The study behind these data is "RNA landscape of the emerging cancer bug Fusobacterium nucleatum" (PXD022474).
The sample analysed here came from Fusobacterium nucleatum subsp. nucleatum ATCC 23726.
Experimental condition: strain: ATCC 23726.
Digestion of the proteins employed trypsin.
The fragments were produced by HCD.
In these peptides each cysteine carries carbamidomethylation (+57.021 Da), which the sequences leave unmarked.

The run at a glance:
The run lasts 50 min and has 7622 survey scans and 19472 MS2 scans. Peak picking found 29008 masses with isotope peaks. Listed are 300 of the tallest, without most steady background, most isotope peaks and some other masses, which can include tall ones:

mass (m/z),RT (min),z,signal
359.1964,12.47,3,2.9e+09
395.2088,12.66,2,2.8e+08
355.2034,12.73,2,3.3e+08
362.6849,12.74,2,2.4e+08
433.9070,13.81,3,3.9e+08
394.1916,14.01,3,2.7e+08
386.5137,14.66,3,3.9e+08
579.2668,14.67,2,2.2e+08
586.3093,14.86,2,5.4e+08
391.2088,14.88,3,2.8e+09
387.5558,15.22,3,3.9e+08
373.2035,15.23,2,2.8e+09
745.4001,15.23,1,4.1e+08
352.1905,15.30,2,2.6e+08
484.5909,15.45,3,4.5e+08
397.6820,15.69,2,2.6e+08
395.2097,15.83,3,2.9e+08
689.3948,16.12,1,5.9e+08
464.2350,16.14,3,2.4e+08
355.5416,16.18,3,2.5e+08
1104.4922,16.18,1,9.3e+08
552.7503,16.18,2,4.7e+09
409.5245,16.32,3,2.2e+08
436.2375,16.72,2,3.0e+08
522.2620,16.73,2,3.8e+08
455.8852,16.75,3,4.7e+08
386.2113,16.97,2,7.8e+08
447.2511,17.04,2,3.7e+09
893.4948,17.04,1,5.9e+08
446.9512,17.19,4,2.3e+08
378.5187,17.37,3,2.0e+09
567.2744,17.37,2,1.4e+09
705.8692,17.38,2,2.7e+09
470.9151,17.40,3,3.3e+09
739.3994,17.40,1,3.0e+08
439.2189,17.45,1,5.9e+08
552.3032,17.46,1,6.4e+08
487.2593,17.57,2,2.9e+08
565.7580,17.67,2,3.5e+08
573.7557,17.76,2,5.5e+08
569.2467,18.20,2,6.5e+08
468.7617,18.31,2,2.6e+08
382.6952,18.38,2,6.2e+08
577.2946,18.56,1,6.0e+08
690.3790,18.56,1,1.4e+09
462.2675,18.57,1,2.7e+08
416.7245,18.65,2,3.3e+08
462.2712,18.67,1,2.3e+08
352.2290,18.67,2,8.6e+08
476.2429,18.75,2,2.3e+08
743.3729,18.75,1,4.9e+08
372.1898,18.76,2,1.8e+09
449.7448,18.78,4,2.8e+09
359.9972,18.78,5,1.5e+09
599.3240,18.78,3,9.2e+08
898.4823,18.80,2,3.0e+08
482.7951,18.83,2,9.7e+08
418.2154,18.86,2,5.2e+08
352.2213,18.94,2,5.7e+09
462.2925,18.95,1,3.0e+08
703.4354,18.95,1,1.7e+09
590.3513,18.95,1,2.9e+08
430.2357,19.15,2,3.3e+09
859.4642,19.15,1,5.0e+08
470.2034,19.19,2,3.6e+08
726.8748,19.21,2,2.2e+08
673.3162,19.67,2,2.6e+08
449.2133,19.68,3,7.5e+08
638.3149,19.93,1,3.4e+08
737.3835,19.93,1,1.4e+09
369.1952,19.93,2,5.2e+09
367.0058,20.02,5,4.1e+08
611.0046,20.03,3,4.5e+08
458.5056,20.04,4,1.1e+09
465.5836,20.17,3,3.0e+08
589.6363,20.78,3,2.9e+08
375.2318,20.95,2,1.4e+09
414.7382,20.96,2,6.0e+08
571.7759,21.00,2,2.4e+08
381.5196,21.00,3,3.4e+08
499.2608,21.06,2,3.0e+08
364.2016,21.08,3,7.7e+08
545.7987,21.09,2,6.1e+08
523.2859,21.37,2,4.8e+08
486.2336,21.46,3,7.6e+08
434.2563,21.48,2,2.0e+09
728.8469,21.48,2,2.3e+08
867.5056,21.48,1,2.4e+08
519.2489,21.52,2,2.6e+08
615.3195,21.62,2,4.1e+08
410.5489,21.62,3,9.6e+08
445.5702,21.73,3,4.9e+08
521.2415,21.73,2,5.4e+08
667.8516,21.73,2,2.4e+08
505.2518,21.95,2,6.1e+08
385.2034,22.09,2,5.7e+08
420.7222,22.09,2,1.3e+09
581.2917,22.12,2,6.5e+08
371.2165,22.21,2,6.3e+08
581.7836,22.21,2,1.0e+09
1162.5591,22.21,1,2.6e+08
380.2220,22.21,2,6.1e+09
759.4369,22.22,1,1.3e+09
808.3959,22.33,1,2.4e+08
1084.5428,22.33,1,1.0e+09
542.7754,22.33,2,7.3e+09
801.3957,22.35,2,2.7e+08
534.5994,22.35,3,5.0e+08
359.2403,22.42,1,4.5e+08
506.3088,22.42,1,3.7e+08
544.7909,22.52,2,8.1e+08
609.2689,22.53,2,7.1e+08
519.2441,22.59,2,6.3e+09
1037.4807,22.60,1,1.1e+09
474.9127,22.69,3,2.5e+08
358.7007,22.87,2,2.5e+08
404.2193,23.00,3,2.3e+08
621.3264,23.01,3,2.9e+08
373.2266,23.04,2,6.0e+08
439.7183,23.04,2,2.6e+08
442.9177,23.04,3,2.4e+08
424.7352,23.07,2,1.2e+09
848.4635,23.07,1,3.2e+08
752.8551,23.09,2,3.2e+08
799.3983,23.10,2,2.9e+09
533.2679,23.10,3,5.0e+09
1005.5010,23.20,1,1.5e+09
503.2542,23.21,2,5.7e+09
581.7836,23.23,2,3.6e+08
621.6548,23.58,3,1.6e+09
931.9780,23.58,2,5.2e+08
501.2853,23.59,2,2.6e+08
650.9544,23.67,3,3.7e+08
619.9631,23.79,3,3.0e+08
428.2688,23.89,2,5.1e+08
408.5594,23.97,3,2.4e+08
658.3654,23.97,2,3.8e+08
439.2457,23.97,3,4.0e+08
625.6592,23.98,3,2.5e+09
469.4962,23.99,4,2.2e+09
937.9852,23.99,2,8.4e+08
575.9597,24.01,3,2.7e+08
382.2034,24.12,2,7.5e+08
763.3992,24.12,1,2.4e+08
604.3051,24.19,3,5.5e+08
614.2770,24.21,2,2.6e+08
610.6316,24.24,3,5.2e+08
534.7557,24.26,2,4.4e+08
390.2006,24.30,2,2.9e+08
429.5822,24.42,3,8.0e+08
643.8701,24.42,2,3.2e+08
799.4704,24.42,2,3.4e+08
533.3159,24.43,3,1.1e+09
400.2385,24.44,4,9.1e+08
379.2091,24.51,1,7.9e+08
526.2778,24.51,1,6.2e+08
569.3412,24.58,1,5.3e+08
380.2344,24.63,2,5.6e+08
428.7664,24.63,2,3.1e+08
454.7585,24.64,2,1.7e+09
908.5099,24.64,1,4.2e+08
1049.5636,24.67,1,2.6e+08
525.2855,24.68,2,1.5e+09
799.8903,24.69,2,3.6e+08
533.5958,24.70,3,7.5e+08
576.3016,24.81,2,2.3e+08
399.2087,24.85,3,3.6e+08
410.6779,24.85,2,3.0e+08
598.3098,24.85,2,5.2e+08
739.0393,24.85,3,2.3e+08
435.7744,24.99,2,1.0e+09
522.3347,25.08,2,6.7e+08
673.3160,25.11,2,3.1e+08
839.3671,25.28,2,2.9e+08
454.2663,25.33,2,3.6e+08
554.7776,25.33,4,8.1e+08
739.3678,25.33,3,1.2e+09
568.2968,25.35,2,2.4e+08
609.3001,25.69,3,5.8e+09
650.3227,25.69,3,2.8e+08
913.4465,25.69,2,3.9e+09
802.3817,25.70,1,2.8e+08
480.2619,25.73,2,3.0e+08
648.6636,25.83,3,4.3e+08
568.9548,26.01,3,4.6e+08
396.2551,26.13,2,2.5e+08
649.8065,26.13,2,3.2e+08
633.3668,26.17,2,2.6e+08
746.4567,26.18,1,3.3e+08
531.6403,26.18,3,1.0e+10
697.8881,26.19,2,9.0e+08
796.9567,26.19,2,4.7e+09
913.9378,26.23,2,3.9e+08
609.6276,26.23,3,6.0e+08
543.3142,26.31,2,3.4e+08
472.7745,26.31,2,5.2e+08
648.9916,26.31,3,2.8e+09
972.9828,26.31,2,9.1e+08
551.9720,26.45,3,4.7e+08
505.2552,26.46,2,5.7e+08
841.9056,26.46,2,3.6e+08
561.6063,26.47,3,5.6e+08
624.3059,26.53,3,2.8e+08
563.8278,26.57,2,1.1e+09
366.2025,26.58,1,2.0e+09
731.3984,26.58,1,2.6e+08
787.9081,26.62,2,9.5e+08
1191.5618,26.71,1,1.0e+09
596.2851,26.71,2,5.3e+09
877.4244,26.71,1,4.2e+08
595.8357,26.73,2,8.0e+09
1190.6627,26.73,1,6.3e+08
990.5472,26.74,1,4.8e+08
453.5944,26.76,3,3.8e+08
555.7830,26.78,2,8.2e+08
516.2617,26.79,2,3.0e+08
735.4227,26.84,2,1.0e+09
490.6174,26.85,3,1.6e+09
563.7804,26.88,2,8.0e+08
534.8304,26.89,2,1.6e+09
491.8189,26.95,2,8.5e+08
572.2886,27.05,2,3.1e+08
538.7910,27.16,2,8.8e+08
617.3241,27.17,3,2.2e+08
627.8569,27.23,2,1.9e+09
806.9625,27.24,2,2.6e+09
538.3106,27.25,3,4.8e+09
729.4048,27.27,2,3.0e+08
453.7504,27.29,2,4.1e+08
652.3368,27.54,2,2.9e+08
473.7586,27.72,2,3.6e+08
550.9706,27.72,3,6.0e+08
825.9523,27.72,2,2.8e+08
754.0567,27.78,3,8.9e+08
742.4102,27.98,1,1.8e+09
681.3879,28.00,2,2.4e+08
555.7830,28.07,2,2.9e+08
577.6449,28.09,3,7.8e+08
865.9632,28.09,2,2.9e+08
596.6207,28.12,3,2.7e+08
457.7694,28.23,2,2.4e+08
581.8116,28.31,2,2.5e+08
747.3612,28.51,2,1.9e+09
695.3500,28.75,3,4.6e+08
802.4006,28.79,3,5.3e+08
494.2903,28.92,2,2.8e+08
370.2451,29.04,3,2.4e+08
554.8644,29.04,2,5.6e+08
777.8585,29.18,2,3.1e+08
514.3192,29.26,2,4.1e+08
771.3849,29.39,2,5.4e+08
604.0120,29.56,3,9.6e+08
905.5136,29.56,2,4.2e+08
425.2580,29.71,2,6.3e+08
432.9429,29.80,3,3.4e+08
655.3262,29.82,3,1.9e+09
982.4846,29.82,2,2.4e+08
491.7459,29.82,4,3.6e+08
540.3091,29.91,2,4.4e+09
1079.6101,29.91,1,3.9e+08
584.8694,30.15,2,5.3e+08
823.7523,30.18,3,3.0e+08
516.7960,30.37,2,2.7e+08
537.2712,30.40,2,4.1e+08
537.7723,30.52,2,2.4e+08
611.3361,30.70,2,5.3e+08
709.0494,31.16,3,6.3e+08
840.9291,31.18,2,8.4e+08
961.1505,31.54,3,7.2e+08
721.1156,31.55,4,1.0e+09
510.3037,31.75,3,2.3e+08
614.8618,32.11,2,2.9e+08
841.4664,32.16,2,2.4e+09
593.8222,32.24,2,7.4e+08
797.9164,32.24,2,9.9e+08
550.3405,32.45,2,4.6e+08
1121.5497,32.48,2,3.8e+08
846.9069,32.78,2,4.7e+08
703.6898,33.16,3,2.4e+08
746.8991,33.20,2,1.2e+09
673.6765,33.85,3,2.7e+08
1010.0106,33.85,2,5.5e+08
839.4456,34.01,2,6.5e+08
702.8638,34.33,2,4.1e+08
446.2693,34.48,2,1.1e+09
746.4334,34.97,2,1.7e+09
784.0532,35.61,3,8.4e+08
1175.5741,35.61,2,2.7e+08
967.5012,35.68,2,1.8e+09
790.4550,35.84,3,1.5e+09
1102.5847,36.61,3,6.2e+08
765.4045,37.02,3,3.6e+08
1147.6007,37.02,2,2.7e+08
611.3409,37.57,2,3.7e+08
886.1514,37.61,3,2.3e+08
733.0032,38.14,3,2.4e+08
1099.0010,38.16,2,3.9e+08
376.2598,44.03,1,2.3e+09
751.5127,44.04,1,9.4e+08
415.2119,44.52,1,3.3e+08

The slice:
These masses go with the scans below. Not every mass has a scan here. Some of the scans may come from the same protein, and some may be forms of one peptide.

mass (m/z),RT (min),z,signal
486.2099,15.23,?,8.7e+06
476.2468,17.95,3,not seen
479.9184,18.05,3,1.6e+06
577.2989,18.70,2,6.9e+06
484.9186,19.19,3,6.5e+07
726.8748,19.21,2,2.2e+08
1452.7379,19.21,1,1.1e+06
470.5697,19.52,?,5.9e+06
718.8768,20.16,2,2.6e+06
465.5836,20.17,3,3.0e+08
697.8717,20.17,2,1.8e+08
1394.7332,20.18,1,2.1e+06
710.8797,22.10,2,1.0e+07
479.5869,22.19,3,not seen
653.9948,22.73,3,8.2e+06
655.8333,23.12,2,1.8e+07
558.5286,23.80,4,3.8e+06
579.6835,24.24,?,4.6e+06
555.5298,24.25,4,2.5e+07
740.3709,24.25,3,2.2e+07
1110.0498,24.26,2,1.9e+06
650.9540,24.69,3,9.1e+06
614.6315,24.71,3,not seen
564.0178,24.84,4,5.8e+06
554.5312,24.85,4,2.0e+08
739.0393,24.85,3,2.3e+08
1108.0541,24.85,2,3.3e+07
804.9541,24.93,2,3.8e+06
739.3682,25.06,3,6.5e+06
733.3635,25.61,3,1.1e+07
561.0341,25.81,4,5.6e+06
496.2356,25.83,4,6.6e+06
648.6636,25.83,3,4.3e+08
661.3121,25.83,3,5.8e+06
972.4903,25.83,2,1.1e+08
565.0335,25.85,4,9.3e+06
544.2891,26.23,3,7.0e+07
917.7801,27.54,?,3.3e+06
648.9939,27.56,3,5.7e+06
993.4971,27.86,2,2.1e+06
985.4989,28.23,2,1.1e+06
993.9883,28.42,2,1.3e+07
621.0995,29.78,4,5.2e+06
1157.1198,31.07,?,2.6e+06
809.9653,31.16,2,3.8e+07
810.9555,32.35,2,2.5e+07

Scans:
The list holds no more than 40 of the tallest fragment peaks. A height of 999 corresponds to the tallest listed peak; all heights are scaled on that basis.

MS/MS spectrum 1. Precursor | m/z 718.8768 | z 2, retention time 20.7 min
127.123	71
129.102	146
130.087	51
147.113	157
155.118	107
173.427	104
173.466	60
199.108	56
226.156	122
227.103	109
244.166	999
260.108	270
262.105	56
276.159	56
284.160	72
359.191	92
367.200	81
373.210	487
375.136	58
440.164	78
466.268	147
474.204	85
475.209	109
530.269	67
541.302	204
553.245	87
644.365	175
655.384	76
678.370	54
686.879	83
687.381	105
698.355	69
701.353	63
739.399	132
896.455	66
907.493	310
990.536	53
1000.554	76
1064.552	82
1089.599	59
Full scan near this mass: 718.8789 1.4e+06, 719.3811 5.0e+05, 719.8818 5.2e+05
Identified fragments:
373.210: y3
907.493: y9
541.302: y5
147.113: y1
129.102: y1-H2O
739.399: y7
1064.552: b10
367.200: internal PAPT
698.355: b6
530.269: b4
896.455: b8
276.159: y2
130.087: y1-NH3
Interpretation: (ac)-KEVMPAPTPAPEK
Match probability: 0.98

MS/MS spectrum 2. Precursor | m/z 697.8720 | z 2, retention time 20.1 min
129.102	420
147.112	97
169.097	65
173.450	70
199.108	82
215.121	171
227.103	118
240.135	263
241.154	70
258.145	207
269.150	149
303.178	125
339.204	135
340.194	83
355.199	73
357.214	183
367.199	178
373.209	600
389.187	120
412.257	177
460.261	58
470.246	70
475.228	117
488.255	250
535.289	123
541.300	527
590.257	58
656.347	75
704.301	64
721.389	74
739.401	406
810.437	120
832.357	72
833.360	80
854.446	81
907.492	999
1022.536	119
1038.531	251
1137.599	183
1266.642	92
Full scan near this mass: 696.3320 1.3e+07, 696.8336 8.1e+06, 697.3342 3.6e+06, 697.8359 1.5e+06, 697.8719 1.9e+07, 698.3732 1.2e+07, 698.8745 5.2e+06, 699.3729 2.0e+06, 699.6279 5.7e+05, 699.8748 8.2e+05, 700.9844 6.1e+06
Compared with scan 1, the neutral mass is about 42.01 Da lighter. Recurring here: that scan's y1, y3, y5, y7 and y9. Shifted by that mass: that scan's b4 to 488.255, b6 to 656.347, b8 to 854.446, b10 to 1022.536.
Identified fragments:
907.492: y9
373.209: y3
541.300: y5
129.102: y1-H2O
739.401: y7
240.135: b2-H2O
1038.531: y10
488.255: b4
258.145: b2
357.214: b3
1137.599: y11
367.199: internal PAPT
339.204: b3-H2O
535.289: internal PAPTPA
810.437: y8
1022.536: b10
227.103: internal PE
147.112: y1
1266.642: y12
199.108: internal PT
854.446: b8
656.347: b6
721.389: y7-H2O
355.199: y3-H2O
470.246: b4-H2O
169.097: internal PA
460.261: a4
Interpretation: KEVMPAPTPAPEK
Match probability: 0.99

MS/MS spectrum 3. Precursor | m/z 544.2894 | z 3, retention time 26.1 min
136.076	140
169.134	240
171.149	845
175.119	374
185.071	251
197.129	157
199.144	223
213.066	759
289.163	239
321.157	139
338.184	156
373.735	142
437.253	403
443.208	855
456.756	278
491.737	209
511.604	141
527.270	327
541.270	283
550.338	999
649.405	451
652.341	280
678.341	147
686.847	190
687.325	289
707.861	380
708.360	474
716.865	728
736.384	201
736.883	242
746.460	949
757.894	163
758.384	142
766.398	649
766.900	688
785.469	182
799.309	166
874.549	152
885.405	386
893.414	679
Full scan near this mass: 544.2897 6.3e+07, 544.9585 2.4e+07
Identified fragments:
550.338: y4
746.460: y6
443.208: b7++
171.149: a2
716.865: y11++
766.900: y12++ 13C
766.398: y12++
708.360: y11-NH3++
649.405: y5
437.253: y3
885.405: b7
707.861: y11-H2O++
175.119: y1
541.270: b9++
652.341: y10++
169.134: internal PV-CO
199.144: b2
491.737: b8++
757.894: y12-NH3++
197.129: internal PV
338.184: y2
874.549: y7
373.735: y6++
136.076: immonium Y
321.157: y2-NH3
Interpretation: VVEYVEKPVIVYR with a calcium ion in place of two protons (+37.947 Da) (unlocalised)
Match probability: 0.90

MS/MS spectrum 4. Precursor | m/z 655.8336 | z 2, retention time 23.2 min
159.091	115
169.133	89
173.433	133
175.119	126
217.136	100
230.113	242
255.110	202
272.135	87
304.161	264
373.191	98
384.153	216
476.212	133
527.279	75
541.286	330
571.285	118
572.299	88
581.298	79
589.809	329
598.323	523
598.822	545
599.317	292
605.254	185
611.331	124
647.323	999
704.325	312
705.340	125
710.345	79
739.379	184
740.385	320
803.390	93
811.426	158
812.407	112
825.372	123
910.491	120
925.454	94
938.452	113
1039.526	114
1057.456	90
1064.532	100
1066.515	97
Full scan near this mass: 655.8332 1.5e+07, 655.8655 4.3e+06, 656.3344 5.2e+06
Identified fragments:
647.323: parent-NH3++
598.822: y10++ 13C
598.323: y10++
541.286: b9++
589.809: b10++
740.385: y6
230.113: y2
384.153: b3-NH3
255.110: b2-NH3
739.379: b7
811.426: y7
910.491: y8
571.285: b5
159.091: immonium W
1039.526: y9
1064.532: b9-NH3
925.454: b8
572.299: y4
272.135: b2
581.298: b10-NH3++
Interpretation: DREVAPAWRPN
Match probability: 0.99

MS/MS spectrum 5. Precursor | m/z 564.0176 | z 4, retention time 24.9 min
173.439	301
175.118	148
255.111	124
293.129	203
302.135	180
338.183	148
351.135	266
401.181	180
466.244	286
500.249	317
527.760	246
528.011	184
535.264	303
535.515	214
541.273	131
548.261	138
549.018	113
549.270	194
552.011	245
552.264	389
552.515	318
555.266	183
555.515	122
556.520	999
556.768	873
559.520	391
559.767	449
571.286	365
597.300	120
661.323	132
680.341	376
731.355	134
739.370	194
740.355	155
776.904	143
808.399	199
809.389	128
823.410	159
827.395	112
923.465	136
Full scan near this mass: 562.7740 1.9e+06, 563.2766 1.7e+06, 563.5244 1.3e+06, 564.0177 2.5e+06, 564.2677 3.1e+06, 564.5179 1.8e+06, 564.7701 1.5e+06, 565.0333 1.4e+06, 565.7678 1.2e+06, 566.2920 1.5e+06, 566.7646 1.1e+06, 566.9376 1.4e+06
Identified fragments: nothing assigned
Interpretation: unknown

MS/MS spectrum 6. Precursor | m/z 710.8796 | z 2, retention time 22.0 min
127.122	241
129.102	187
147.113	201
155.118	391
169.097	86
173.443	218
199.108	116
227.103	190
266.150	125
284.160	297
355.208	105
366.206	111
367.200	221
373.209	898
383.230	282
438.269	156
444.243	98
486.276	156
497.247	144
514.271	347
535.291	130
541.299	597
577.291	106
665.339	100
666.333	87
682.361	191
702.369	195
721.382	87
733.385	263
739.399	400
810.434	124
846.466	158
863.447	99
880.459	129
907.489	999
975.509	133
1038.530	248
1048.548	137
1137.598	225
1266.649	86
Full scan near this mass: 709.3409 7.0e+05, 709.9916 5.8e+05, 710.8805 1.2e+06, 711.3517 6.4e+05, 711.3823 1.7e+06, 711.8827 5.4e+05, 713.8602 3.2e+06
Against scan 2, the neutral mass is about 26.02 Da heavier. Shared peaks include scan 2's y3, y5, y7, y8, y9, y10, y11 and y12. Moved by the same mass: that scan's b2 to 284.160, b3 to 383.230, b4 to 514.271, b6 to 682.361, b8 to 880.459.
Identified fragments:
907.489: y9
373.209: y3
541.299: y5
739.399: y7
155.118: b1
514.271: b4
284.160: b2
383.230: b3
1038.530: y10
127.122: a1
1137.598: y11
367.200: internal PAPT
147.113: y1
702.369: parent-NH3++
682.361: b6
227.103: internal PE
129.102: y1-H2O
486.276: a4
497.247: b4-NH3
1048.548: b10
535.291: internal PAPTPA
880.459: b8
266.150: b2-H2O
810.434: y8
199.108: internal PT
366.206: b3-NH3
665.339: b6-NH3
444.243: y4
721.382: y7-H2O
1266.649: y12
169.097: internal PA
Interpretation: (+26)-KEVMPAPTPAPEK
Match probability: 0.90

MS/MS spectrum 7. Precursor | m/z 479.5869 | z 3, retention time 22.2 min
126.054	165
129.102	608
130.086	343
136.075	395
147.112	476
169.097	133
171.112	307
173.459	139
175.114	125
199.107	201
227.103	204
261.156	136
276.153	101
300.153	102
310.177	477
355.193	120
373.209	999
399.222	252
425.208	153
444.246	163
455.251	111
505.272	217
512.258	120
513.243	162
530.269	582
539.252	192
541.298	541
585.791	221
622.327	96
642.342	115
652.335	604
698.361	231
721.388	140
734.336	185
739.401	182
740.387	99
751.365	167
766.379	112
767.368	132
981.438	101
The same neutral mass as scan 1, at another charge, but 2 min later. Shared peaks include that scan's b4, b6, y1, y2, y3, y5 and y7.
Identified fragments:
373.209: y3
129.102: y1-H2O
530.269: b4
541.298: y5
147.112: y1
130.086: y1-NH3
171.112: b1
399.222: b3
698.361: b6
227.103: internal PE
199.107: internal PT
739.401: y7
444.246: y4
513.243: b4-NH3
721.388: y7-H2O
169.097: internal PA
512.258: b4-H2O
355.193: y3-H2O
642.342: y6
300.153: b2
276.153: y2
Interpretation: (ac)-KEVMPAPTPAPEK
Match probability: 0.99

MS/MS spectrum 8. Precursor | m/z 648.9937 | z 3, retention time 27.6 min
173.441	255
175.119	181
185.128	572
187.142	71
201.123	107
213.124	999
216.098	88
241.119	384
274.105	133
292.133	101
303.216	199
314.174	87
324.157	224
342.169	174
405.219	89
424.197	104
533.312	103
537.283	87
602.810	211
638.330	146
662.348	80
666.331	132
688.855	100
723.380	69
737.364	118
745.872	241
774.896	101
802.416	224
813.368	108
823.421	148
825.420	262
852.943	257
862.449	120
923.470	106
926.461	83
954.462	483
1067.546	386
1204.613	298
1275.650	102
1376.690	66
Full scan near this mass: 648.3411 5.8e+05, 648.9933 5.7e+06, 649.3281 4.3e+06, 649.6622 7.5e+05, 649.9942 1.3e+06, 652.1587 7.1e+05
Identified fragments:
175.119: y1
823.421: y14++
201.123: a2
923.470: y8
774.896: y13++
Interpretation: EVAPAWRPN(deam)GSVDVQYR
Match probability: 0.25

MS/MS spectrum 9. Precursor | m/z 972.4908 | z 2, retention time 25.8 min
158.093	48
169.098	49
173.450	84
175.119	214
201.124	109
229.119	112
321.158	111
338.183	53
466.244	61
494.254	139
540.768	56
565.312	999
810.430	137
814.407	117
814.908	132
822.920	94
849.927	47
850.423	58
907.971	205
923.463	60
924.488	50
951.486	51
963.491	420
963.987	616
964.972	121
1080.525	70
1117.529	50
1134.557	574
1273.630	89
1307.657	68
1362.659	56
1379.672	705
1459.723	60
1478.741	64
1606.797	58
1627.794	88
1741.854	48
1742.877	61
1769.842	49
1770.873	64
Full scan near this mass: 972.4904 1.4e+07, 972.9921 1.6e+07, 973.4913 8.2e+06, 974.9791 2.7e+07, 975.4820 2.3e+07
Identified fragments:
565.312: y4
1379.672: b13
963.987: parent-NH3++
1134.557: y10
963.491: parent-H2O++
175.119: y1
907.971: y16++
810.430: b7
814.908: y14-NH3++ 13C
814.407: y14-NH3++
229.119: b2
321.158: y2-NH3
201.124: a2
822.920: y14++
1273.630: y11-NH3
1627.794: y14-NH3
1478.741: b14
466.244: y3
923.463: y8
1459.723: y12-NH3
850.423: y15-NH3++ 13C
1606.797: b15
1362.659: b13-NH3
338.183: y2
1117.529: y10-NH3
169.098: internal AP
158.093: y1-NH3
849.927: y15-NH3++
Interpretation: EVAPAWRPNGSVDVQYR
Match probability: 0.99

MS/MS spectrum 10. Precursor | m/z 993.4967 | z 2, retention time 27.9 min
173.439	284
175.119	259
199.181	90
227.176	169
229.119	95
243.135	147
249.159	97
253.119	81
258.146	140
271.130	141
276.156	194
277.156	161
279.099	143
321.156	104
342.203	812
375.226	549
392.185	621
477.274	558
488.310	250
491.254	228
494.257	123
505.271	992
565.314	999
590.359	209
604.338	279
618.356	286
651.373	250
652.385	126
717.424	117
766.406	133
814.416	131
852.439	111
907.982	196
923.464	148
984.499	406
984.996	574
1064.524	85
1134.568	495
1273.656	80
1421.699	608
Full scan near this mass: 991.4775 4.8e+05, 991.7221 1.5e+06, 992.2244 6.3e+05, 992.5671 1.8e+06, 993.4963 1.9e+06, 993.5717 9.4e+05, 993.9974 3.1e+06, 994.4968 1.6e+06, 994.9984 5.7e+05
Identified fragments:
565.314: y4
1421.699: b13
984.996: parent-NH3++
1134.568: y10
984.499: parent-H2O++
175.119: y1
907.982: y16++
923.464: y8
243.135: a2
271.130: b2
814.416: y14-NH3++
852.439: b7
321.156: y2-NH3
253.119: b2-H2O
1273.656: y11-NH3
Interpretation: (ac)-EVAPAWRPNGSVDVQYR
Match probability: 0.35

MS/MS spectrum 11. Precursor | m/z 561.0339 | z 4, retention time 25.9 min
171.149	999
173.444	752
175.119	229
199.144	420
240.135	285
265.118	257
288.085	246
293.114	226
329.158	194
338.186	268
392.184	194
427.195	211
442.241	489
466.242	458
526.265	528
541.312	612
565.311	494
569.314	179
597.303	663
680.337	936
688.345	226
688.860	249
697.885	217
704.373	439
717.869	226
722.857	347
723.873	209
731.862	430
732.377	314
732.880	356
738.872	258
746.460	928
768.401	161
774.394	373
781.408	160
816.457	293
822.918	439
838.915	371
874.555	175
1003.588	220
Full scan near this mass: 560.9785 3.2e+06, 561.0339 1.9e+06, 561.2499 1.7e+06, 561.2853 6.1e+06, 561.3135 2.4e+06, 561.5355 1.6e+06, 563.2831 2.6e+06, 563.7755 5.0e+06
Compared with scan 9, the neutral mass is about 297.14 Da heavier. Shared peaks include that scan's y1, y2, y3, y4 and y14++. Moved by the same mass: scan 9's b2 to 526.265 (b4 here).
Identified fragments:
680.337: y5
597.303: b5
526.265: b4
565.311: y4
466.242: y3
822.918: y14++
731.862: b13++
774.394: y13++
838.915: b15++
722.857: b13-H2O++
240.135: internal APA
338.186: y2
738.872: y12++
175.119: y1
688.345: b12++
427.195: b3
781.408: b14++
Interpretation: (+26)-DREVAPAWRPNGSVDVQYR
Match probability: 0.70

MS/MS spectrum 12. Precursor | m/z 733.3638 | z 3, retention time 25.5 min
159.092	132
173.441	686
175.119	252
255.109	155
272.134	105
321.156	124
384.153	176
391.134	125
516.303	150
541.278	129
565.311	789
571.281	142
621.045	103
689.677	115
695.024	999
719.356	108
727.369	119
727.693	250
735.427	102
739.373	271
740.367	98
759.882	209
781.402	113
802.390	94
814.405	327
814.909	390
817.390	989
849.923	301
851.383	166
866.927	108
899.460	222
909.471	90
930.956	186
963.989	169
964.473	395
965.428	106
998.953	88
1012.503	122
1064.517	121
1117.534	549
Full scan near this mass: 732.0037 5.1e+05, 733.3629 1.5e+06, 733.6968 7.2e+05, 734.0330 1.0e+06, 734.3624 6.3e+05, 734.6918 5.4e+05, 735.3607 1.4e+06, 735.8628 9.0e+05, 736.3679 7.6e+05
Compared with scan 4, the neutral mass is about 887.42 Da heavier. Shared peaks include that scan's b2, b5, b7 and b9++. Shifted by that mass: scan 4's y2 to 1117.534 (y10 here).
Identified fragments:
695.024: y18+++
817.390: b15++
565.311: y4
1117.534: y10
814.909: y14++ 13C
814.405: y14++
849.923: y15++
739.373: b7
175.119: y1
727.693: parent-NH3+++
899.460: y16++
759.882: b14++
930.956: b17++
384.153: b3-NH3
963.989: y17++
255.109: b2-NH3
571.281: b5
159.092: immonium W
541.278: b9++
321.156: y2-NH3
1012.503: b18++
1064.517: b9-NH3
727.369: parent-H2O+++
866.927: b16++
272.134: b2
Interpretation: DREVAPAWRPN(-nh3)GSVDVQYR
Match probability: 0.70

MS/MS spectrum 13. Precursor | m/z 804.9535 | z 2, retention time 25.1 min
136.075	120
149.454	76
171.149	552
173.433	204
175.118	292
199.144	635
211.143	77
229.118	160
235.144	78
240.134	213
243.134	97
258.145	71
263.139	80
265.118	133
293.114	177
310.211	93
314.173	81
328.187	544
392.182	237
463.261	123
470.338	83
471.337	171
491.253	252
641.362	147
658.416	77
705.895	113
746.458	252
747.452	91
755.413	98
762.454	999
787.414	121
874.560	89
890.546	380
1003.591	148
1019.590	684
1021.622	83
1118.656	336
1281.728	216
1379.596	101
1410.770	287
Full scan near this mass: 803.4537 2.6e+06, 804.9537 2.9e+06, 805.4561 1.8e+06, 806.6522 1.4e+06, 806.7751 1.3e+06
Compared with scan 3, this peptide measures about 21.95 Da lighter. Recurring here: that scan's b2 and y1. Moved by the same mass, divided by the ion's charge: scan 3's y10++ to 641.362, y11++ to 705.895, y12++ to 755.413.
Identified fragments:
762.454: y6
1019.590: y8
199.144: b2
171.149: a2
328.187: b3
890.546: y7
1118.656: y9
175.118: y1
1410.770: y11
491.253: b4
392.182: internal VEY
1281.728: y10
240.134: internal EK-H2O
293.114: internal EY
229.118: internal VE
641.362: y10++
265.118: internal EY-CO
136.075: immonium Y
705.895: y11++
755.413: y12++
263.139: internal YV
235.144: internal YV-CO
258.145: internal EK
Interpretation: VVEYVEKP(ox)VIVYR
Match probability: 0.70

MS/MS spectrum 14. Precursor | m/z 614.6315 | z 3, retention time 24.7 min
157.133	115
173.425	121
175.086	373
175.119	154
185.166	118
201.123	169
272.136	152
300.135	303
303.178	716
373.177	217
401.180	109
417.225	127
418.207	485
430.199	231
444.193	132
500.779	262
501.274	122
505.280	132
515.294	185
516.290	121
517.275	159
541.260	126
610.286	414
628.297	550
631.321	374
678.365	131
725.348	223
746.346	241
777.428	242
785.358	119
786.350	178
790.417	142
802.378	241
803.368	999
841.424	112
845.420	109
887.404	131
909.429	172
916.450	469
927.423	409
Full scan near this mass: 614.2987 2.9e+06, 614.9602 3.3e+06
Identified fragments: nothing assigned
Interpretation: unknown

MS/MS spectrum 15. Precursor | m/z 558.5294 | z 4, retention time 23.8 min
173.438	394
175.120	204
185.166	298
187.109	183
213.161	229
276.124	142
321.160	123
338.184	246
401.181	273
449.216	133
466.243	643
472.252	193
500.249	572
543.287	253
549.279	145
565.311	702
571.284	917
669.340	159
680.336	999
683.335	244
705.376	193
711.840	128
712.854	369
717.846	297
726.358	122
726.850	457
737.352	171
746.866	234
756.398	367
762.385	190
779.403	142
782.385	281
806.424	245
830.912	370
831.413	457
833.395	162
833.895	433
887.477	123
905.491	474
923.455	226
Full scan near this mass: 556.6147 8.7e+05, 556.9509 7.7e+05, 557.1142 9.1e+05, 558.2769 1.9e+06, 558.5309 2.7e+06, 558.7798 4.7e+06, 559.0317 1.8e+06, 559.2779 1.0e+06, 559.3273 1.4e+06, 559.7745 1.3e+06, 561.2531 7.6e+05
Relative to scan 9, this peptide measures about 287.12 Da heavier. Recurring here: scan 9's y1, y2, y3, y4 and y8.
Identified fragments:
680.336: y5
571.284: b5
565.311: y4
466.243: y3
500.249: b4
831.413: y14++ 13C
726.850: b13++
833.895: b15++
830.912: y14++
717.846: b13-H2O++
782.385: y13++
401.181: b3
543.287: a5
338.184: y2
683.335: b12++
746.866: y12++
923.455: y8
175.120: y1
472.252: a4
762.385: y6-NH3
187.109: internal SV
549.279: b9++
779.403: y6
449.216: y3-NH3
321.160: y2-NH3
Interpretation: DREVAPAW(ox)RPNGSVDVQYR
Match probability: 0.70

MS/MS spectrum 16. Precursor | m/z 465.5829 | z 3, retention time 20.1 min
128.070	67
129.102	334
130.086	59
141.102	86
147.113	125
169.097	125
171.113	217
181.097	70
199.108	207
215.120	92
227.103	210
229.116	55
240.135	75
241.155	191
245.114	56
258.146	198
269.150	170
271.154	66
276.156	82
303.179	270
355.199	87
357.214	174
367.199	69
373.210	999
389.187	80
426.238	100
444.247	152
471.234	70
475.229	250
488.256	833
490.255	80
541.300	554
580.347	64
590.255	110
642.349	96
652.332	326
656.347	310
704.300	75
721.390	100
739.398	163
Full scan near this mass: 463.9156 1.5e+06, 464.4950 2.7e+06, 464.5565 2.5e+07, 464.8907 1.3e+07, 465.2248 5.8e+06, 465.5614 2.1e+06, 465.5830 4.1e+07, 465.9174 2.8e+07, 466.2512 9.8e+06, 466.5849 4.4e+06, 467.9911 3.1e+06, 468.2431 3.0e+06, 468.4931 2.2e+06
Same neutral mass as scan 2, at another charge and at about the same time. Recurring here: that scan's b2, b3, b4, b6, y1, y3, y5 and y7.
Identified fragments:
373.210: y3
488.256: b4
541.300: y5
129.102: y1-H2O
656.347: b6
171.113: internal PT-CO
227.103: internal PE
199.108: internal PT
258.146: b2
357.214: b3
739.398: y7
444.247: y4
169.097: internal PA
147.113: y1
426.238: y4-H2O
721.390: y7-H2O
642.349: y6
355.199: y3-H2O
141.102: internal PA-CO
276.156: y2
240.135: b2-H2O
471.234: b4-NH3
181.097: internal PT-H2O
367.199: internal PAPT
271.154: y5++
130.086: y1-NH3
Interpretation: KEVMPAPTPAPEK
Match probability: 0.99

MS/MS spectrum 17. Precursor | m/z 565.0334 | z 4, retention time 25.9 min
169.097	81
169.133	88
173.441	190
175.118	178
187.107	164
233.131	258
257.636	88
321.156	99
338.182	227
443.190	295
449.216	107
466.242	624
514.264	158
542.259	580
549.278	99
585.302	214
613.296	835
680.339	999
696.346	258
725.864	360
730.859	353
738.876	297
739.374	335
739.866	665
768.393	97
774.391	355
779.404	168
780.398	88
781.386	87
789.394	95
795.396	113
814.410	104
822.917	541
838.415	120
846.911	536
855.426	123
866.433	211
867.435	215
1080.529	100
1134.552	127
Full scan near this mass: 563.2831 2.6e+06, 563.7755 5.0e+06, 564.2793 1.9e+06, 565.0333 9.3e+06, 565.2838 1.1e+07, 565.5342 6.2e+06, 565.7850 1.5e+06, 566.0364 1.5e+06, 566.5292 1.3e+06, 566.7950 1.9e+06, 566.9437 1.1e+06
Against scan 9, the neutral mass is about 313.14 Da heavier. Recurring here: that scan's y1, y2, y3, y10 and y14++. Moved by the same mass: that scan's b2 to 542.259 (b4 here).
Identified fragments:
680.339: y5
613.296: b5
739.866: b13++
466.242: y3
542.259: b4
822.917: y14++
846.911: b15++
774.391: y13++
730.859: b13-H2O++
739.374: y12++ 13C
738.876: y12++
443.190: b3
696.346: b12++
338.182: y2
867.435: y7 13C
585.302: a5
866.433: y7
175.118: y1
779.404: y6
187.107: internal SV
514.264: a4
1134.552: y10
449.216: y3-NH3
814.410: y14-NH3++
321.156: y2-NH3
789.394: b14++
780.398: b14-H2O++
781.386: b7
169.097: internal AP
Interpretation: (ac)-DREVAPAWRPNGSVDVQYR
Match probability: 0.80

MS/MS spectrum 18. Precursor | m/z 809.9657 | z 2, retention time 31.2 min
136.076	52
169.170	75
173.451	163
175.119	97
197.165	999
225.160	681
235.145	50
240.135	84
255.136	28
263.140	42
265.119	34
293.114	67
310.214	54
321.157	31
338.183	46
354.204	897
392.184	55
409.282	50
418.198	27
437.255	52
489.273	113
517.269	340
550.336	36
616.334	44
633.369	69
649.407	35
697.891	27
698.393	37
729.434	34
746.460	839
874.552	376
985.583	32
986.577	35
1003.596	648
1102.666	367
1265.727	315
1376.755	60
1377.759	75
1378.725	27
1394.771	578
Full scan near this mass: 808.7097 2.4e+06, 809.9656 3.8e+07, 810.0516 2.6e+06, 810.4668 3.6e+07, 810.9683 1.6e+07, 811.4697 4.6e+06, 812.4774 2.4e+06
Relative to scan 3, this peptide measures about 11.93 Da lighter. Shared peaks include that scan's y1, y2, y3, y4, y5, y6 and y7.
Identified fragments:
197.165: a2
354.204: b3
746.460: y6
225.160: b2
1003.596: y8
1394.771: y11
874.552: y7
1102.666: y9
517.269: b4
1265.727: y10
489.273: a4
175.119: y1
1377.759: y11-NH3
633.369: y10++
293.114: internal EY
1376.755: y11-H2O
392.184: internal VEY
310.214: internal PVI
437.255: y3
136.076: immonium Y
409.282: internal PVIV
235.145: internal YV-CO
338.183: y2
616.334: b5
263.140: internal YV
698.393: y11++ 13C
550.336: y4
649.407: y5
986.577: y8-NH3
265.119: internal EY-CO
729.434: y6-NH3
985.583: y8-H2O
321.157: y2-NH3
697.891: y11++
Interpretation: (+26)-VVEYVEKPVIVYR
Match probability: 0.80

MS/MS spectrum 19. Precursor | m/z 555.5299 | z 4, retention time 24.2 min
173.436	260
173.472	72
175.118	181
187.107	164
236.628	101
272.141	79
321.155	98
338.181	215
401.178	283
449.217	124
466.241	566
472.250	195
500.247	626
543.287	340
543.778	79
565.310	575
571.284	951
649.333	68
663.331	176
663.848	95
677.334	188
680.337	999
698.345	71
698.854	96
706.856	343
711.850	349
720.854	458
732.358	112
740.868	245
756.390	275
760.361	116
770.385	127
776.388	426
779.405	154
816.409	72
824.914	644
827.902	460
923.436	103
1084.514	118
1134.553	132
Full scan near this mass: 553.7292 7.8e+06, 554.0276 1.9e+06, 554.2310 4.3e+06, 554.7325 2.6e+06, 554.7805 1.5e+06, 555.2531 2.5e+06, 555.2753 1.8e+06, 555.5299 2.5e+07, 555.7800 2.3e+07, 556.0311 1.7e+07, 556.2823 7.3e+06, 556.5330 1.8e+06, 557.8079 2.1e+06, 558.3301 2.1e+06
Against scan 9, the neutral mass is about 275.12 Da heavier. The peaks in common include scan 9's y1, y2, y3, y4 and y10.
Identified fragments:
680.337: y5
571.284: b5
824.914: y14++
500.247: b4
565.310: y4
466.241: y3
827.902: b15++
720.854: b13++
776.388: y13++
711.850: b13-H2O++
543.287: a5
401.178: b3
740.868: y12++
338.181: y2
472.250: a4
677.334: b12++
175.118: y1
187.107: internal SV
779.405: y6
1134.553: y10
770.385: b14++
449.217: y3-NH3
732.358: y12-NH3++
321.155: y2-NH3
Interpretation: DREVAPAW(kyn)RPNGSVDVQYR
Match probability: 0.85

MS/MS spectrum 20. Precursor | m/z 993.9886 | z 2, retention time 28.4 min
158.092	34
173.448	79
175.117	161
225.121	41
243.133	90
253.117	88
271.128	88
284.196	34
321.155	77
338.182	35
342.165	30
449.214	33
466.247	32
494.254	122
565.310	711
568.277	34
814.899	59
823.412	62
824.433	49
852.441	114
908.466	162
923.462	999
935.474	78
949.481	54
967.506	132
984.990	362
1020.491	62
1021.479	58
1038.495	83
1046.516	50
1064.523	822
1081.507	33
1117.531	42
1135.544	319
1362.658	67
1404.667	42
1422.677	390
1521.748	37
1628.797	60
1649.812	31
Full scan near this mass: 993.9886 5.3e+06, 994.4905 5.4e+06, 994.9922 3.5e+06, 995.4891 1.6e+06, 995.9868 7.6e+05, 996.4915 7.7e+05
Identified fragments: nothing assigned
Interpretation: no peptide assigned

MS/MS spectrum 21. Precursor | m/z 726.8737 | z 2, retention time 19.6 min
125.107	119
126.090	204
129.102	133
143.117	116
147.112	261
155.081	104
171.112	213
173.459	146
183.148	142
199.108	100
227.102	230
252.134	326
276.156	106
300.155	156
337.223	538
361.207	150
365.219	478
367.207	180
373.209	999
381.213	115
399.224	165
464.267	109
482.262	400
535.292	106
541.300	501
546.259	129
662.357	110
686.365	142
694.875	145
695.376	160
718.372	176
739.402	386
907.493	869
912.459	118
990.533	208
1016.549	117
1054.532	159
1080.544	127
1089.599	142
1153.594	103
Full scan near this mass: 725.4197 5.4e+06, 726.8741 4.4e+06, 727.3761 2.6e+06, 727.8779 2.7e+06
Against scan 1, this peptide measures about 15.99 Da heavier. Recurring here: that scan's y1, y2, y3, y5, y7 and y9. Moved by the same mass: scan 1's b4 to 546.259, b8 to 912.459, b10 to 1080.544.
Identified fragments:
373.209: y3
907.493: y9
541.300: y5
482.262: b4-CH4SO
739.402: y7
147.112: y1
227.102: internal PE
171.112: b1
990.533: y10-CH4SO
718.372: parent-NH3++
399.224: b3
695.376: parent-CH4SO++ 13C
1054.532: y10
300.155: b2
694.875: parent-CH4SO++
1089.599: y11-CH4SO
129.102: y1-H2O
546.259: b4
1080.544: b10
912.459: b8
1016.549: b10-CH4SO
143.117: a1
381.213: b3-H2O
276.156: y2
535.292: internal PAPTPA
1153.594: y11
199.108: internal PT
Interpretation: (ac)-KEVM(ox)PAPTPAPEK
Match probability: 0.99

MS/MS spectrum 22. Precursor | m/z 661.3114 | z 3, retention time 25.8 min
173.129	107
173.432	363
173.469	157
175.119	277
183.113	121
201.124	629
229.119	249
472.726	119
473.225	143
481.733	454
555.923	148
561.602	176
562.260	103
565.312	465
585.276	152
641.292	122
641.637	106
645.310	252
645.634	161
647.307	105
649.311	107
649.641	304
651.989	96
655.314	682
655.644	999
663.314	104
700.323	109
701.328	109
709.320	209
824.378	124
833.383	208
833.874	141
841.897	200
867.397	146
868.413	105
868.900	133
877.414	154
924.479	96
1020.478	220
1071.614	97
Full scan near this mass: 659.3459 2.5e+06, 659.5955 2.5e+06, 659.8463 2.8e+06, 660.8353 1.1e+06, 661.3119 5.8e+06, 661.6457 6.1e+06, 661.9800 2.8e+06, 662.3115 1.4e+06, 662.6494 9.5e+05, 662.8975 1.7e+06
Identified fragments: nothing assigned
Interpretation: unidentified

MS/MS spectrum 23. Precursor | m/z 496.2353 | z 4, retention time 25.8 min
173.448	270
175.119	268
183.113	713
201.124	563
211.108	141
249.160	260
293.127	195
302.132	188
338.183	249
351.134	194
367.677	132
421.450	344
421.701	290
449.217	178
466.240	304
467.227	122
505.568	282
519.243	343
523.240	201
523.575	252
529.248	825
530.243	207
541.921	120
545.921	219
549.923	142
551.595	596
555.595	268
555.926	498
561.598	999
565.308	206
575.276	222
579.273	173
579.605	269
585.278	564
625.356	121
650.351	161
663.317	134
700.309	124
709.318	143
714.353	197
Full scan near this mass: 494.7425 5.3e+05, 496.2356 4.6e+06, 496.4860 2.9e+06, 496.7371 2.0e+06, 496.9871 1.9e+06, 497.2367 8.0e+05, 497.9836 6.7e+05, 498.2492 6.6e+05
Compared with scan 9, this peptide measures about 37.95 Da heavier. Shared peaks include scan 9's y1, y2, y3 and y4.
Identified fragments:
561.598: y14+++
529.248: y13+++
585.278: y15+++
201.124: a2
421.450: y14++++
466.240: y3
421.701: y14++++ 13C
505.568: y12+++
175.119: y1
338.183: y2
565.308: y4
351.134: y5-NH3++
449.217: y3-NH3
709.318: b13++
211.108: b2-H2O
700.309: b13-H2O++
Interpretation: EVAPAWRPNGSVDVQYR with a calcium ion in place of two protons (+37.947 Da) (unlocalised)
Match probability: 0.90

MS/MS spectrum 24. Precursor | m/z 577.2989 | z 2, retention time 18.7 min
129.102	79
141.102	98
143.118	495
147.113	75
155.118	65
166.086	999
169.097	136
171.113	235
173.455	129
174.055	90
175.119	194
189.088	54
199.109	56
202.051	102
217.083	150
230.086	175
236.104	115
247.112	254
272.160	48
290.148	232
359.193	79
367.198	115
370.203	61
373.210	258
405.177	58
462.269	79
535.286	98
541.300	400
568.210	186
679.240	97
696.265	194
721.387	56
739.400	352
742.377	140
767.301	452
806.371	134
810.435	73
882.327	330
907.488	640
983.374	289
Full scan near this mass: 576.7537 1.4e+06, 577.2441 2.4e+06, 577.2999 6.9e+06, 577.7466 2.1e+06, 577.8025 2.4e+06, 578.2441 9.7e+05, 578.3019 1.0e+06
Compared with scan 16, this peptide measures about 241.14 Da lighter. Shared peaks include that scan's y1, y3, y5 and y7. Moved by the same mass: scan 16's b4 to 247.112 (b2 here).
Identified fragments:
907.488: y9
541.300: y5
739.400: y7
373.210: y3
247.112: b2
367.198: internal PAPT
535.286: internal PAPTPA
129.102: y1-H2O
147.113: y1
810.435: y8
370.203: y7++
721.387: y7-H2O
Interpretation: VM(ox)PAPTPAPEK
Match probability: 0.99

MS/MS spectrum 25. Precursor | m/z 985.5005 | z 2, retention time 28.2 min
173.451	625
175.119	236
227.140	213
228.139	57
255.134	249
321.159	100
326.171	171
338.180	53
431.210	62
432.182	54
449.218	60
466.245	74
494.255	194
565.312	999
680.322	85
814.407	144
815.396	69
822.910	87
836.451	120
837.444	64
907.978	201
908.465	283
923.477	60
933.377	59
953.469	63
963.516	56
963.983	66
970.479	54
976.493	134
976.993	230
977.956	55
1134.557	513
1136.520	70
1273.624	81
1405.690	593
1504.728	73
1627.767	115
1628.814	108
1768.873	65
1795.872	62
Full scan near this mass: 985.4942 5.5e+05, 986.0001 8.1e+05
Relative to scan 9, this peptide measures about 26.02 Da heavier. The peaks in common include that scan's y1, y2, y3, y4, y10, y14++ and y16++. Moved by the same mass: that scan's b2 to 255.134, b7 to 836.451, b13 to 1405.690, b14 to 1504.728.
Identified fragments:
565.312: y4
1405.690: b13
1134.557: y10
255.134: b2
175.119: y1
976.993: parent-NH3++
227.140: a2
907.978: y16++
494.255: b5
326.171: b3
814.407: y14-NH3++
976.493: parent-H2O++
836.451: b7
1627.767: y14-NH3
321.159: y2-NH3
822.910: y14++
1273.624: b12-NH3
466.245: y3
1504.728: b14
1795.872: b16
449.218: y3-NH3
338.180: y2
Interpretation: (+26)-EVAPAWRPNGSVDVQYR
Match probability: 0.90

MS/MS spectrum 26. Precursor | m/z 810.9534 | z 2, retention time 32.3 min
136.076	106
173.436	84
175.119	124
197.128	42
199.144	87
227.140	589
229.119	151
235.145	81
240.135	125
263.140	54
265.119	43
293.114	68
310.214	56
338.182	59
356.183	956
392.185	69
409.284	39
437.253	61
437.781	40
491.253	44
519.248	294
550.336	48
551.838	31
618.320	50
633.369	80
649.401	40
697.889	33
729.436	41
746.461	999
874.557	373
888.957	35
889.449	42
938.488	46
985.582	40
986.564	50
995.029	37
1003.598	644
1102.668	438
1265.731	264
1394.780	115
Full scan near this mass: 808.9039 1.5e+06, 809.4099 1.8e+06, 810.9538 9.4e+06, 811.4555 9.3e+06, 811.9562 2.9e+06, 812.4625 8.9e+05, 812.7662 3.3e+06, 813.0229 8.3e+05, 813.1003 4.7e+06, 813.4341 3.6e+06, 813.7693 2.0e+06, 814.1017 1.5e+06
Compared with scan 3, the neutral mass is about 9.95 Da lighter. Shared peaks include that scan's y1, y2, y3, y4, y5, y6 and y7.
Identified fragments:
746.461: y6
356.183: b3
1003.598: y8
227.140: b2
1102.668: y9
874.557: y7
519.248: b4
1265.731: y10
229.119: internal VE
175.119: y1
1394.780: y11
136.076: immonium Y
199.144: a2
235.145: internal YV-CO
633.369: y10++
392.185: internal VEY
293.114: internal EY
437.253: y3
338.182: y2
310.214: internal PVI
263.140: internal YV
618.320: b5
986.564: y8-NH3
550.336: y4
491.253: a4
265.119: internal EY-CO
197.128: internal PV
729.436: y6-NH3
985.582: y8-H2O
437.781: y7++
649.401: y5
409.284: internal PVIV
697.889: y11++
551.838: y9++
Interpretation: (fo)-VVEYVEKPVIVYR
Match probability: 0.90

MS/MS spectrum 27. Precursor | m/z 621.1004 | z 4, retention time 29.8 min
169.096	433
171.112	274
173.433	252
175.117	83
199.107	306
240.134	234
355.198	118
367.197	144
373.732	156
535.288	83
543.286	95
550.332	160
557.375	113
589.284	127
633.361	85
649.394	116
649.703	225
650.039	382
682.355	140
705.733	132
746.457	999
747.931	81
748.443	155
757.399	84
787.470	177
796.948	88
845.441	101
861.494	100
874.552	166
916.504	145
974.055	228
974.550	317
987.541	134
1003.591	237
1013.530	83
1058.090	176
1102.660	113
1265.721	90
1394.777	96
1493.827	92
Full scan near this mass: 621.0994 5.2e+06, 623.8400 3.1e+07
Relative to scan 3, the neutral mass is about 850.53 Da heavier. The peaks in common include that scan's y1, y4, y5, y6, y6++ and y7.
Identified fragments:
746.457: y6
169.096: b2
650.039: y16+++ 13C
974.550: y16++ 13C
199.107: internal PT
171.112: internal PT-CO
1003.591: y8
974.055: y16++
649.703: y16+++
1058.090: y18++
874.552: y7
550.332: y4
373.732: y6++
916.504: y15-H2O++
367.197: b4
705.733: y18+++
355.198: internal PEK
649.394: y5
1102.660: y9
1394.777: y11
1493.827: y12
1265.721: y10
796.948: y13++
633.361: y10++
175.117: y1
535.288: b6
Interpretation: PAPTPAPEKVVEYVEKPVIVYR
Match probability: 0.99

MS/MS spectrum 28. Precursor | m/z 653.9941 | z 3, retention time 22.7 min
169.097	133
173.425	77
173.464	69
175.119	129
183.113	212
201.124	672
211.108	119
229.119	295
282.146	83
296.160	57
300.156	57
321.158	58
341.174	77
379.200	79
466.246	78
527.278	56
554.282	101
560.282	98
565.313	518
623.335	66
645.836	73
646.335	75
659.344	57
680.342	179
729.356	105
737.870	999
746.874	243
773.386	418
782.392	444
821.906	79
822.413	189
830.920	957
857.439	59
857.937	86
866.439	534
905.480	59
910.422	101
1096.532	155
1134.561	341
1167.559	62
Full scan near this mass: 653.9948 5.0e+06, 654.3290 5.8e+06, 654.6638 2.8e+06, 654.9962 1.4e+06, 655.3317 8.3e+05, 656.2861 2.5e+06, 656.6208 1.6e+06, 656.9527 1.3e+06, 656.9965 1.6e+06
Relative to scan 9, the neutral mass is about 15.99 Da heavier. Recurring here: that scan's b2, y1, y3, y4 and y10. Shifted by that mass, divided by the ion's charge: that scan's y14++ to 830.920.
Identified fragments:
737.870: y12-H2O++
830.920: y14++
201.124: a2
866.439: y7
565.313: y4
782.392: y13++
773.386: y13-H2O++
1134.561: y10
229.119: b2
746.874: y12++
822.413: y14-NH3++
680.342: y5
169.097: internal AP
175.119: y1
211.108: b2-H2O
554.282: y14+++
857.937: y15-H2O++ 13C
282.146: b3-H2O
379.200: b4-H2O
821.906: y14-H2O++
466.246: y3
646.335: y11++ 13C
645.836: y11++
857.439: y15-H2O++
321.158: y2-NH3
300.156: b3
527.278: internal PAW(ox)R
Interpretation: EVAPAW(ox)RPNGSVDVQYR
Match probability: 0.90

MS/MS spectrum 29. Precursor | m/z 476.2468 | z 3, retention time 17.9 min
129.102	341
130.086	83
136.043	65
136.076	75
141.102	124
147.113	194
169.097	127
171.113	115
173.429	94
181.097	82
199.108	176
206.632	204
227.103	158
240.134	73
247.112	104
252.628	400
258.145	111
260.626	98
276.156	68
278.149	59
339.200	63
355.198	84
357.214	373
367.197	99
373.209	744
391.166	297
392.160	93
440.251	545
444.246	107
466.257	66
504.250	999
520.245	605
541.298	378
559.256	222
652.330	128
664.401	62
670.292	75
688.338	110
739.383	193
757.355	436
Against scan 2, the neutral mass is about 31.99 Da heavier. The peaks in common include that scan's b2, b3, y1, y3 and y5. Shifted by that mass: that scan's b4 to 520.245, b6 to 688.338.
Identified fragments:
373.209: y3
520.245: b4
541.298: y5
357.214: b3
129.102: y1-H2O
147.113: y1
258.145: b2
688.338: b6
444.246: y4
367.197: internal PAPT
260.626: b4++
355.198: y3-H2O
130.086: y1-NH3
240.134: b2-H2O
276.156: y2
339.200: b3-H2O
Interpretation: KEVM(diox)PAPTPAPEK
Match probability: 0.90

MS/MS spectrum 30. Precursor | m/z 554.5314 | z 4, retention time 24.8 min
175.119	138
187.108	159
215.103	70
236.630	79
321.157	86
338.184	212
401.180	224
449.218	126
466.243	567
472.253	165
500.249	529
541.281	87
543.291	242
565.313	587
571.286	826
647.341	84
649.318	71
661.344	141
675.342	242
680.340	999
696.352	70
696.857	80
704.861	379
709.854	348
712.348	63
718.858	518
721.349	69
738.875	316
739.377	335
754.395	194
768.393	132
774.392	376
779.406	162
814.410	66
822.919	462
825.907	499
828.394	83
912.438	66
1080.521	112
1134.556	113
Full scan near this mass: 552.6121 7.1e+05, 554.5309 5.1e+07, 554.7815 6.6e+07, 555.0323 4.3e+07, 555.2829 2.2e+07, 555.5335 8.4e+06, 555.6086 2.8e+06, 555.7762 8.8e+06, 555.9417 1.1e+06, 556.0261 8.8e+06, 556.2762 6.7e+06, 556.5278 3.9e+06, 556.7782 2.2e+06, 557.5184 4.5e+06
Against scan 19, the neutral mass is about 3.99 Da lighter. Recurring here: scan 19's b5, y1, y2, y3, y4, y5, y6 and y10. Moved by the same mass, divided by the ion's charge: that scan's b12++ to 675.342, b13++ to 718.858, b14++ to 768.393, b15++ to 825.907, y12++ to 738.875.
Identified fragments:
680.340: y5
571.286: b5
565.313: y4
466.243: y3
500.249: b4
718.858: b13++
825.907: b15++
822.919: y14++
774.392: y13++
709.854: b13-H2O++
739.377: b7
738.875: y12++
675.342: b12++
543.291: a5
401.180: b3
338.184: y2
472.253: a4
779.406: y6
187.108: internal SV
175.119: y1
768.393: b14++
449.218: y3-NH3
1134.556: y10
541.281: b9++
321.157: y2-NH3
215.103: internal VD
814.410: y14-NH3++
Interpretation: DREVAPAWRPNGSVDVQYR
Match probability: 0.99

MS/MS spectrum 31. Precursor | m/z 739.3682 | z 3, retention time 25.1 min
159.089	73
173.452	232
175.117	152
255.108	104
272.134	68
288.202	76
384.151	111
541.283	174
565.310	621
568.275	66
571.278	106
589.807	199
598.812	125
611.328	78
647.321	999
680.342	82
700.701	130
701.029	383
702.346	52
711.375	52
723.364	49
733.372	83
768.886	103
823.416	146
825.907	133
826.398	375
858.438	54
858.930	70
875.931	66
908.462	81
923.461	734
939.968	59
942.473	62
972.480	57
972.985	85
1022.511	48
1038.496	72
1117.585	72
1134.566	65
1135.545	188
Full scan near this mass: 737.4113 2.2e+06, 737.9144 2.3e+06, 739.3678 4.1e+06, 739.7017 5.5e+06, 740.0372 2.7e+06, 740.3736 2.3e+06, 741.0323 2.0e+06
Against scan 30, this peptide measures about 0.99 Da heavier. Recurring here: scan 30's b5, b9++, y1, y4 and y5. Moved by the same mass, divided by the ion's charge: scan 30's b14++ to 768.886, b15++ to 826.398, y10 to 1135.545, y14++ to 823.416.
Identified fragments:
647.321: b11++
923.461: y8
565.310: y4
701.029: y18+++
826.398: b15++
589.807: b10++
1135.545: y10
541.283: b9++
175.117: y1
823.416: y14++
384.151: b3-NH3
571.278: b5
255.108: b2-NH3
768.886: b14++
972.985: y17++
733.372: parent-H2O+++
680.342: y5
908.462: y16++
159.089: immonium W
1038.496: y9
858.930: y15++
272.134: b2
875.931: b16++
568.275: y10++
939.968: b17++
723.364: internal PAWRPN(deam)
Interpretation: DREVAPAWRPN(deam)GSVDVQYR
Match probability: 0.99

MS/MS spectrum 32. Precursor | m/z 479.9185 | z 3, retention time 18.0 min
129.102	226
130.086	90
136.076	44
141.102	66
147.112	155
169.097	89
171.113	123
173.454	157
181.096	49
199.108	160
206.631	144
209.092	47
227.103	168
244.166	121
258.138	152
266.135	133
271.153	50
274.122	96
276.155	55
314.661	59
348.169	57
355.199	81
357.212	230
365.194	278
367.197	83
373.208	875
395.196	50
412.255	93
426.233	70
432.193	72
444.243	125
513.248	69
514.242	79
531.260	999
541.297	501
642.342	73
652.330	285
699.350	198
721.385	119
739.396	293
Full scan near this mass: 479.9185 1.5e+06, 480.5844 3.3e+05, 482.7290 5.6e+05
Identified fragments:
531.260: b4
373.208: y3
541.297: y5
739.396: y7
129.102: y1-H2O
699.350: b6
227.103: internal PE
199.108: internal PT
147.112: y1
266.135: b4++
444.243: y4
171.113: internal PT-CO
721.385: y7-H2O
130.086: y1-NH3
169.097: internal PA
367.197: internal PAPT
355.199: y3-H2O
642.342: y6
426.233: y4-H2O
513.248: b4-H2O
141.102: internal PA-CO
314.661: b5++
276.155: y2
271.153: y5++
181.096: internal PT-H2O
209.092: internal PE-H2O
Interpretation: (carb)-KEVMPAPTPAPEK
Match probability: 0.30

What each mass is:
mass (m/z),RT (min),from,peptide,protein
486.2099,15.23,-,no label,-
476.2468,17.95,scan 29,KEVM(diox)PAPTPAPEK,Major outer membrane protein (D5RCR8)
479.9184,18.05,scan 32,(carb)-KEVMPAPTPAPEK (only a guess),"Major outer membrane protein (D5RCR8), if the peptide is right"
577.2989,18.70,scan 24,VM(ox)PAPTPAPEK,Major outer membrane protein (D5RCR8)
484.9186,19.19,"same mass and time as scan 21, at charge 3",(ac)-KEVM(ox)PAPTPAPEK,Major outer membrane protein (D5RCR8)
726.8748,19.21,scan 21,(ac)-KEVM(ox)PAPTPAPEK,Major outer membrane protein (D5RCR8)
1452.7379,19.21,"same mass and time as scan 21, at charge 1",(ac)-KEVM(ox)PAPTPAPEK,Major outer membrane protein (D5RCR8)
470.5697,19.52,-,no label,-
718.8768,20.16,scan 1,(ac)-KEVMPAPTPAPEK,Major outer membrane protein (D5RCR8)
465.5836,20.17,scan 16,KEVMPAPTPAPEK,Major outer membrane protein (D5RCR8)
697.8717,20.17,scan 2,KEVMPAPTPAPEK,Major outer membrane protein (D5RCR8)
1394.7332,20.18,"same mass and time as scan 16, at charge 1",KEVMPAPTPAPEK,Major outer membrane protein (D5RCR8)
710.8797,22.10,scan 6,(+26)-KEVMPAPTPAPEK,Major outer membrane protein (D5RCR8)
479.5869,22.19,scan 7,(ac)-KEVMPAPTPAPEK,Major outer membrane protein (D5RCR8)
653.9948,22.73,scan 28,EVAPAW(ox)RPNGSVDVQYR,Major outer membrane protein (D5RCR8)
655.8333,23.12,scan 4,DREVAPAWRPN,Major outer membrane protein (D5RCR8)
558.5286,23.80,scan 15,DREVAPAW(ox)RPNGSVDVQYR (uncertain),"Major outer membrane protein (D5RCR8), if the peptide is right"
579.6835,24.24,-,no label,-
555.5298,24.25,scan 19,DREVAPAW(kyn)RPNGSVDVQYR,Major outer membrane protein (D5RCR8)
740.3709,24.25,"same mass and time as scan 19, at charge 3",DREVAPAW(kyn)RPNGSVDVQYR,Major outer membrane protein (D5RCR8)
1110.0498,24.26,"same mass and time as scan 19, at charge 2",DREVAPAW(kyn)RPNGSVDVQYR,Major outer membrane protein (D5RCR8)
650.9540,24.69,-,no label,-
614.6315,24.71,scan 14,no label,-
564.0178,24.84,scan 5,no label,-
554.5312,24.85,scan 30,DREVAPAWRPNGSVDVQYR,Major outer membrane protein (D5RCR8)
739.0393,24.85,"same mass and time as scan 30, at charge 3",DREVAPAWRPNGSVDVQYR,Major outer membrane protein (D5RCR8)
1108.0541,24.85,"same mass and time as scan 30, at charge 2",DREVAPAWRPNGSVDVQYR,Major outer membrane protein (D5RCR8)
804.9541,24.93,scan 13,VVEYVEKP(ox)VIVYR (uncertain),"Major outer membrane protein (D5RCR8), if the peptide is right"
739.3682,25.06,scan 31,DREVAPAWRPN(deam)GSVDVQYR,Major outer membrane protein (D5RCR8)
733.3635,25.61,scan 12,DREVAPAWRPN(-nh3)GSVDVQYR (uncertain),"Major outer membrane protein (D5RCR8), if the peptide is right"
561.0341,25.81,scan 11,(+26)-DREVAPAWRPNGSVDVQYR (uncertain),"Major outer membrane protein (D5RCR8), if the peptide is right"
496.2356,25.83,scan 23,"EVAPAWRPNGSVDVQYR and a calcium ion in place of two protons (+37.947 Da), position not fixed by the fragments",Major outer membrane protein (D5RCR8)
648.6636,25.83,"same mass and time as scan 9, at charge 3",EVAPAWRPNGSVDVQYR,Major outer membrane protein (D5RCR8)
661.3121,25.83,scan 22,no label,-
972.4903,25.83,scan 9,EVAPAWRPNGSVDVQYR,Major outer membrane protein (D5RCR8)
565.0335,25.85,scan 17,(ac)-DREVAPAWRPNGSVDVQYR (uncertain),"Major outer membrane protein (D5RCR8), if the peptide is right"
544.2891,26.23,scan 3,VVEYVEKPVIVYR with a calcium ion in place of two protons (+37.947 Da); the site is not settled,Major outer membrane protein (D5RCR8)
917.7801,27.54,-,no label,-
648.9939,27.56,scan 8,EVAPAWRPN(deam)GSVDVQYR (only a guess),"Major outer membrane protein (D5RCR8), if the peptide is right"
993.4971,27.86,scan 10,(ac)-EVAPAWRPNGSVDVQYR (only a guess),"Major outer membrane protein (D5RCR8), if the peptide is right"
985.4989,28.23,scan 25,(+26)-EVAPAWRPNGSVDVQYR,Major outer membrane protein (D5RCR8)
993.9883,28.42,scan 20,no label,-
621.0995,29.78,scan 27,PAPTPAPEKVVEYVEKPVIVYR,Major outer membrane protein (D5RCR8)
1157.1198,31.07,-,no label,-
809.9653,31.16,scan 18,(+26)-VVEYVEKPVIVYR (uncertain),"Major outer membrane protein (D5RCR8), if the peptide is right"
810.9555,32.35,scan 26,(fo)-VVEYVEKPVIVYR,Major outer membrane protein (D5RCR8)

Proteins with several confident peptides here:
- Scans 1, 2, 3, 4, 6, 7, 9, 16, 19, 21, 23, 24, 25, 26, 27, 28, 29, 30 and 31: 7 peptides of Major outer membrane protein (HMPREF0397_1003, D5RCR8). These scans cover residues 21-65 of its 368 residues. Scans 8, 10, 11, 12, 13, 15, 17, 18 and 32 may belong here too.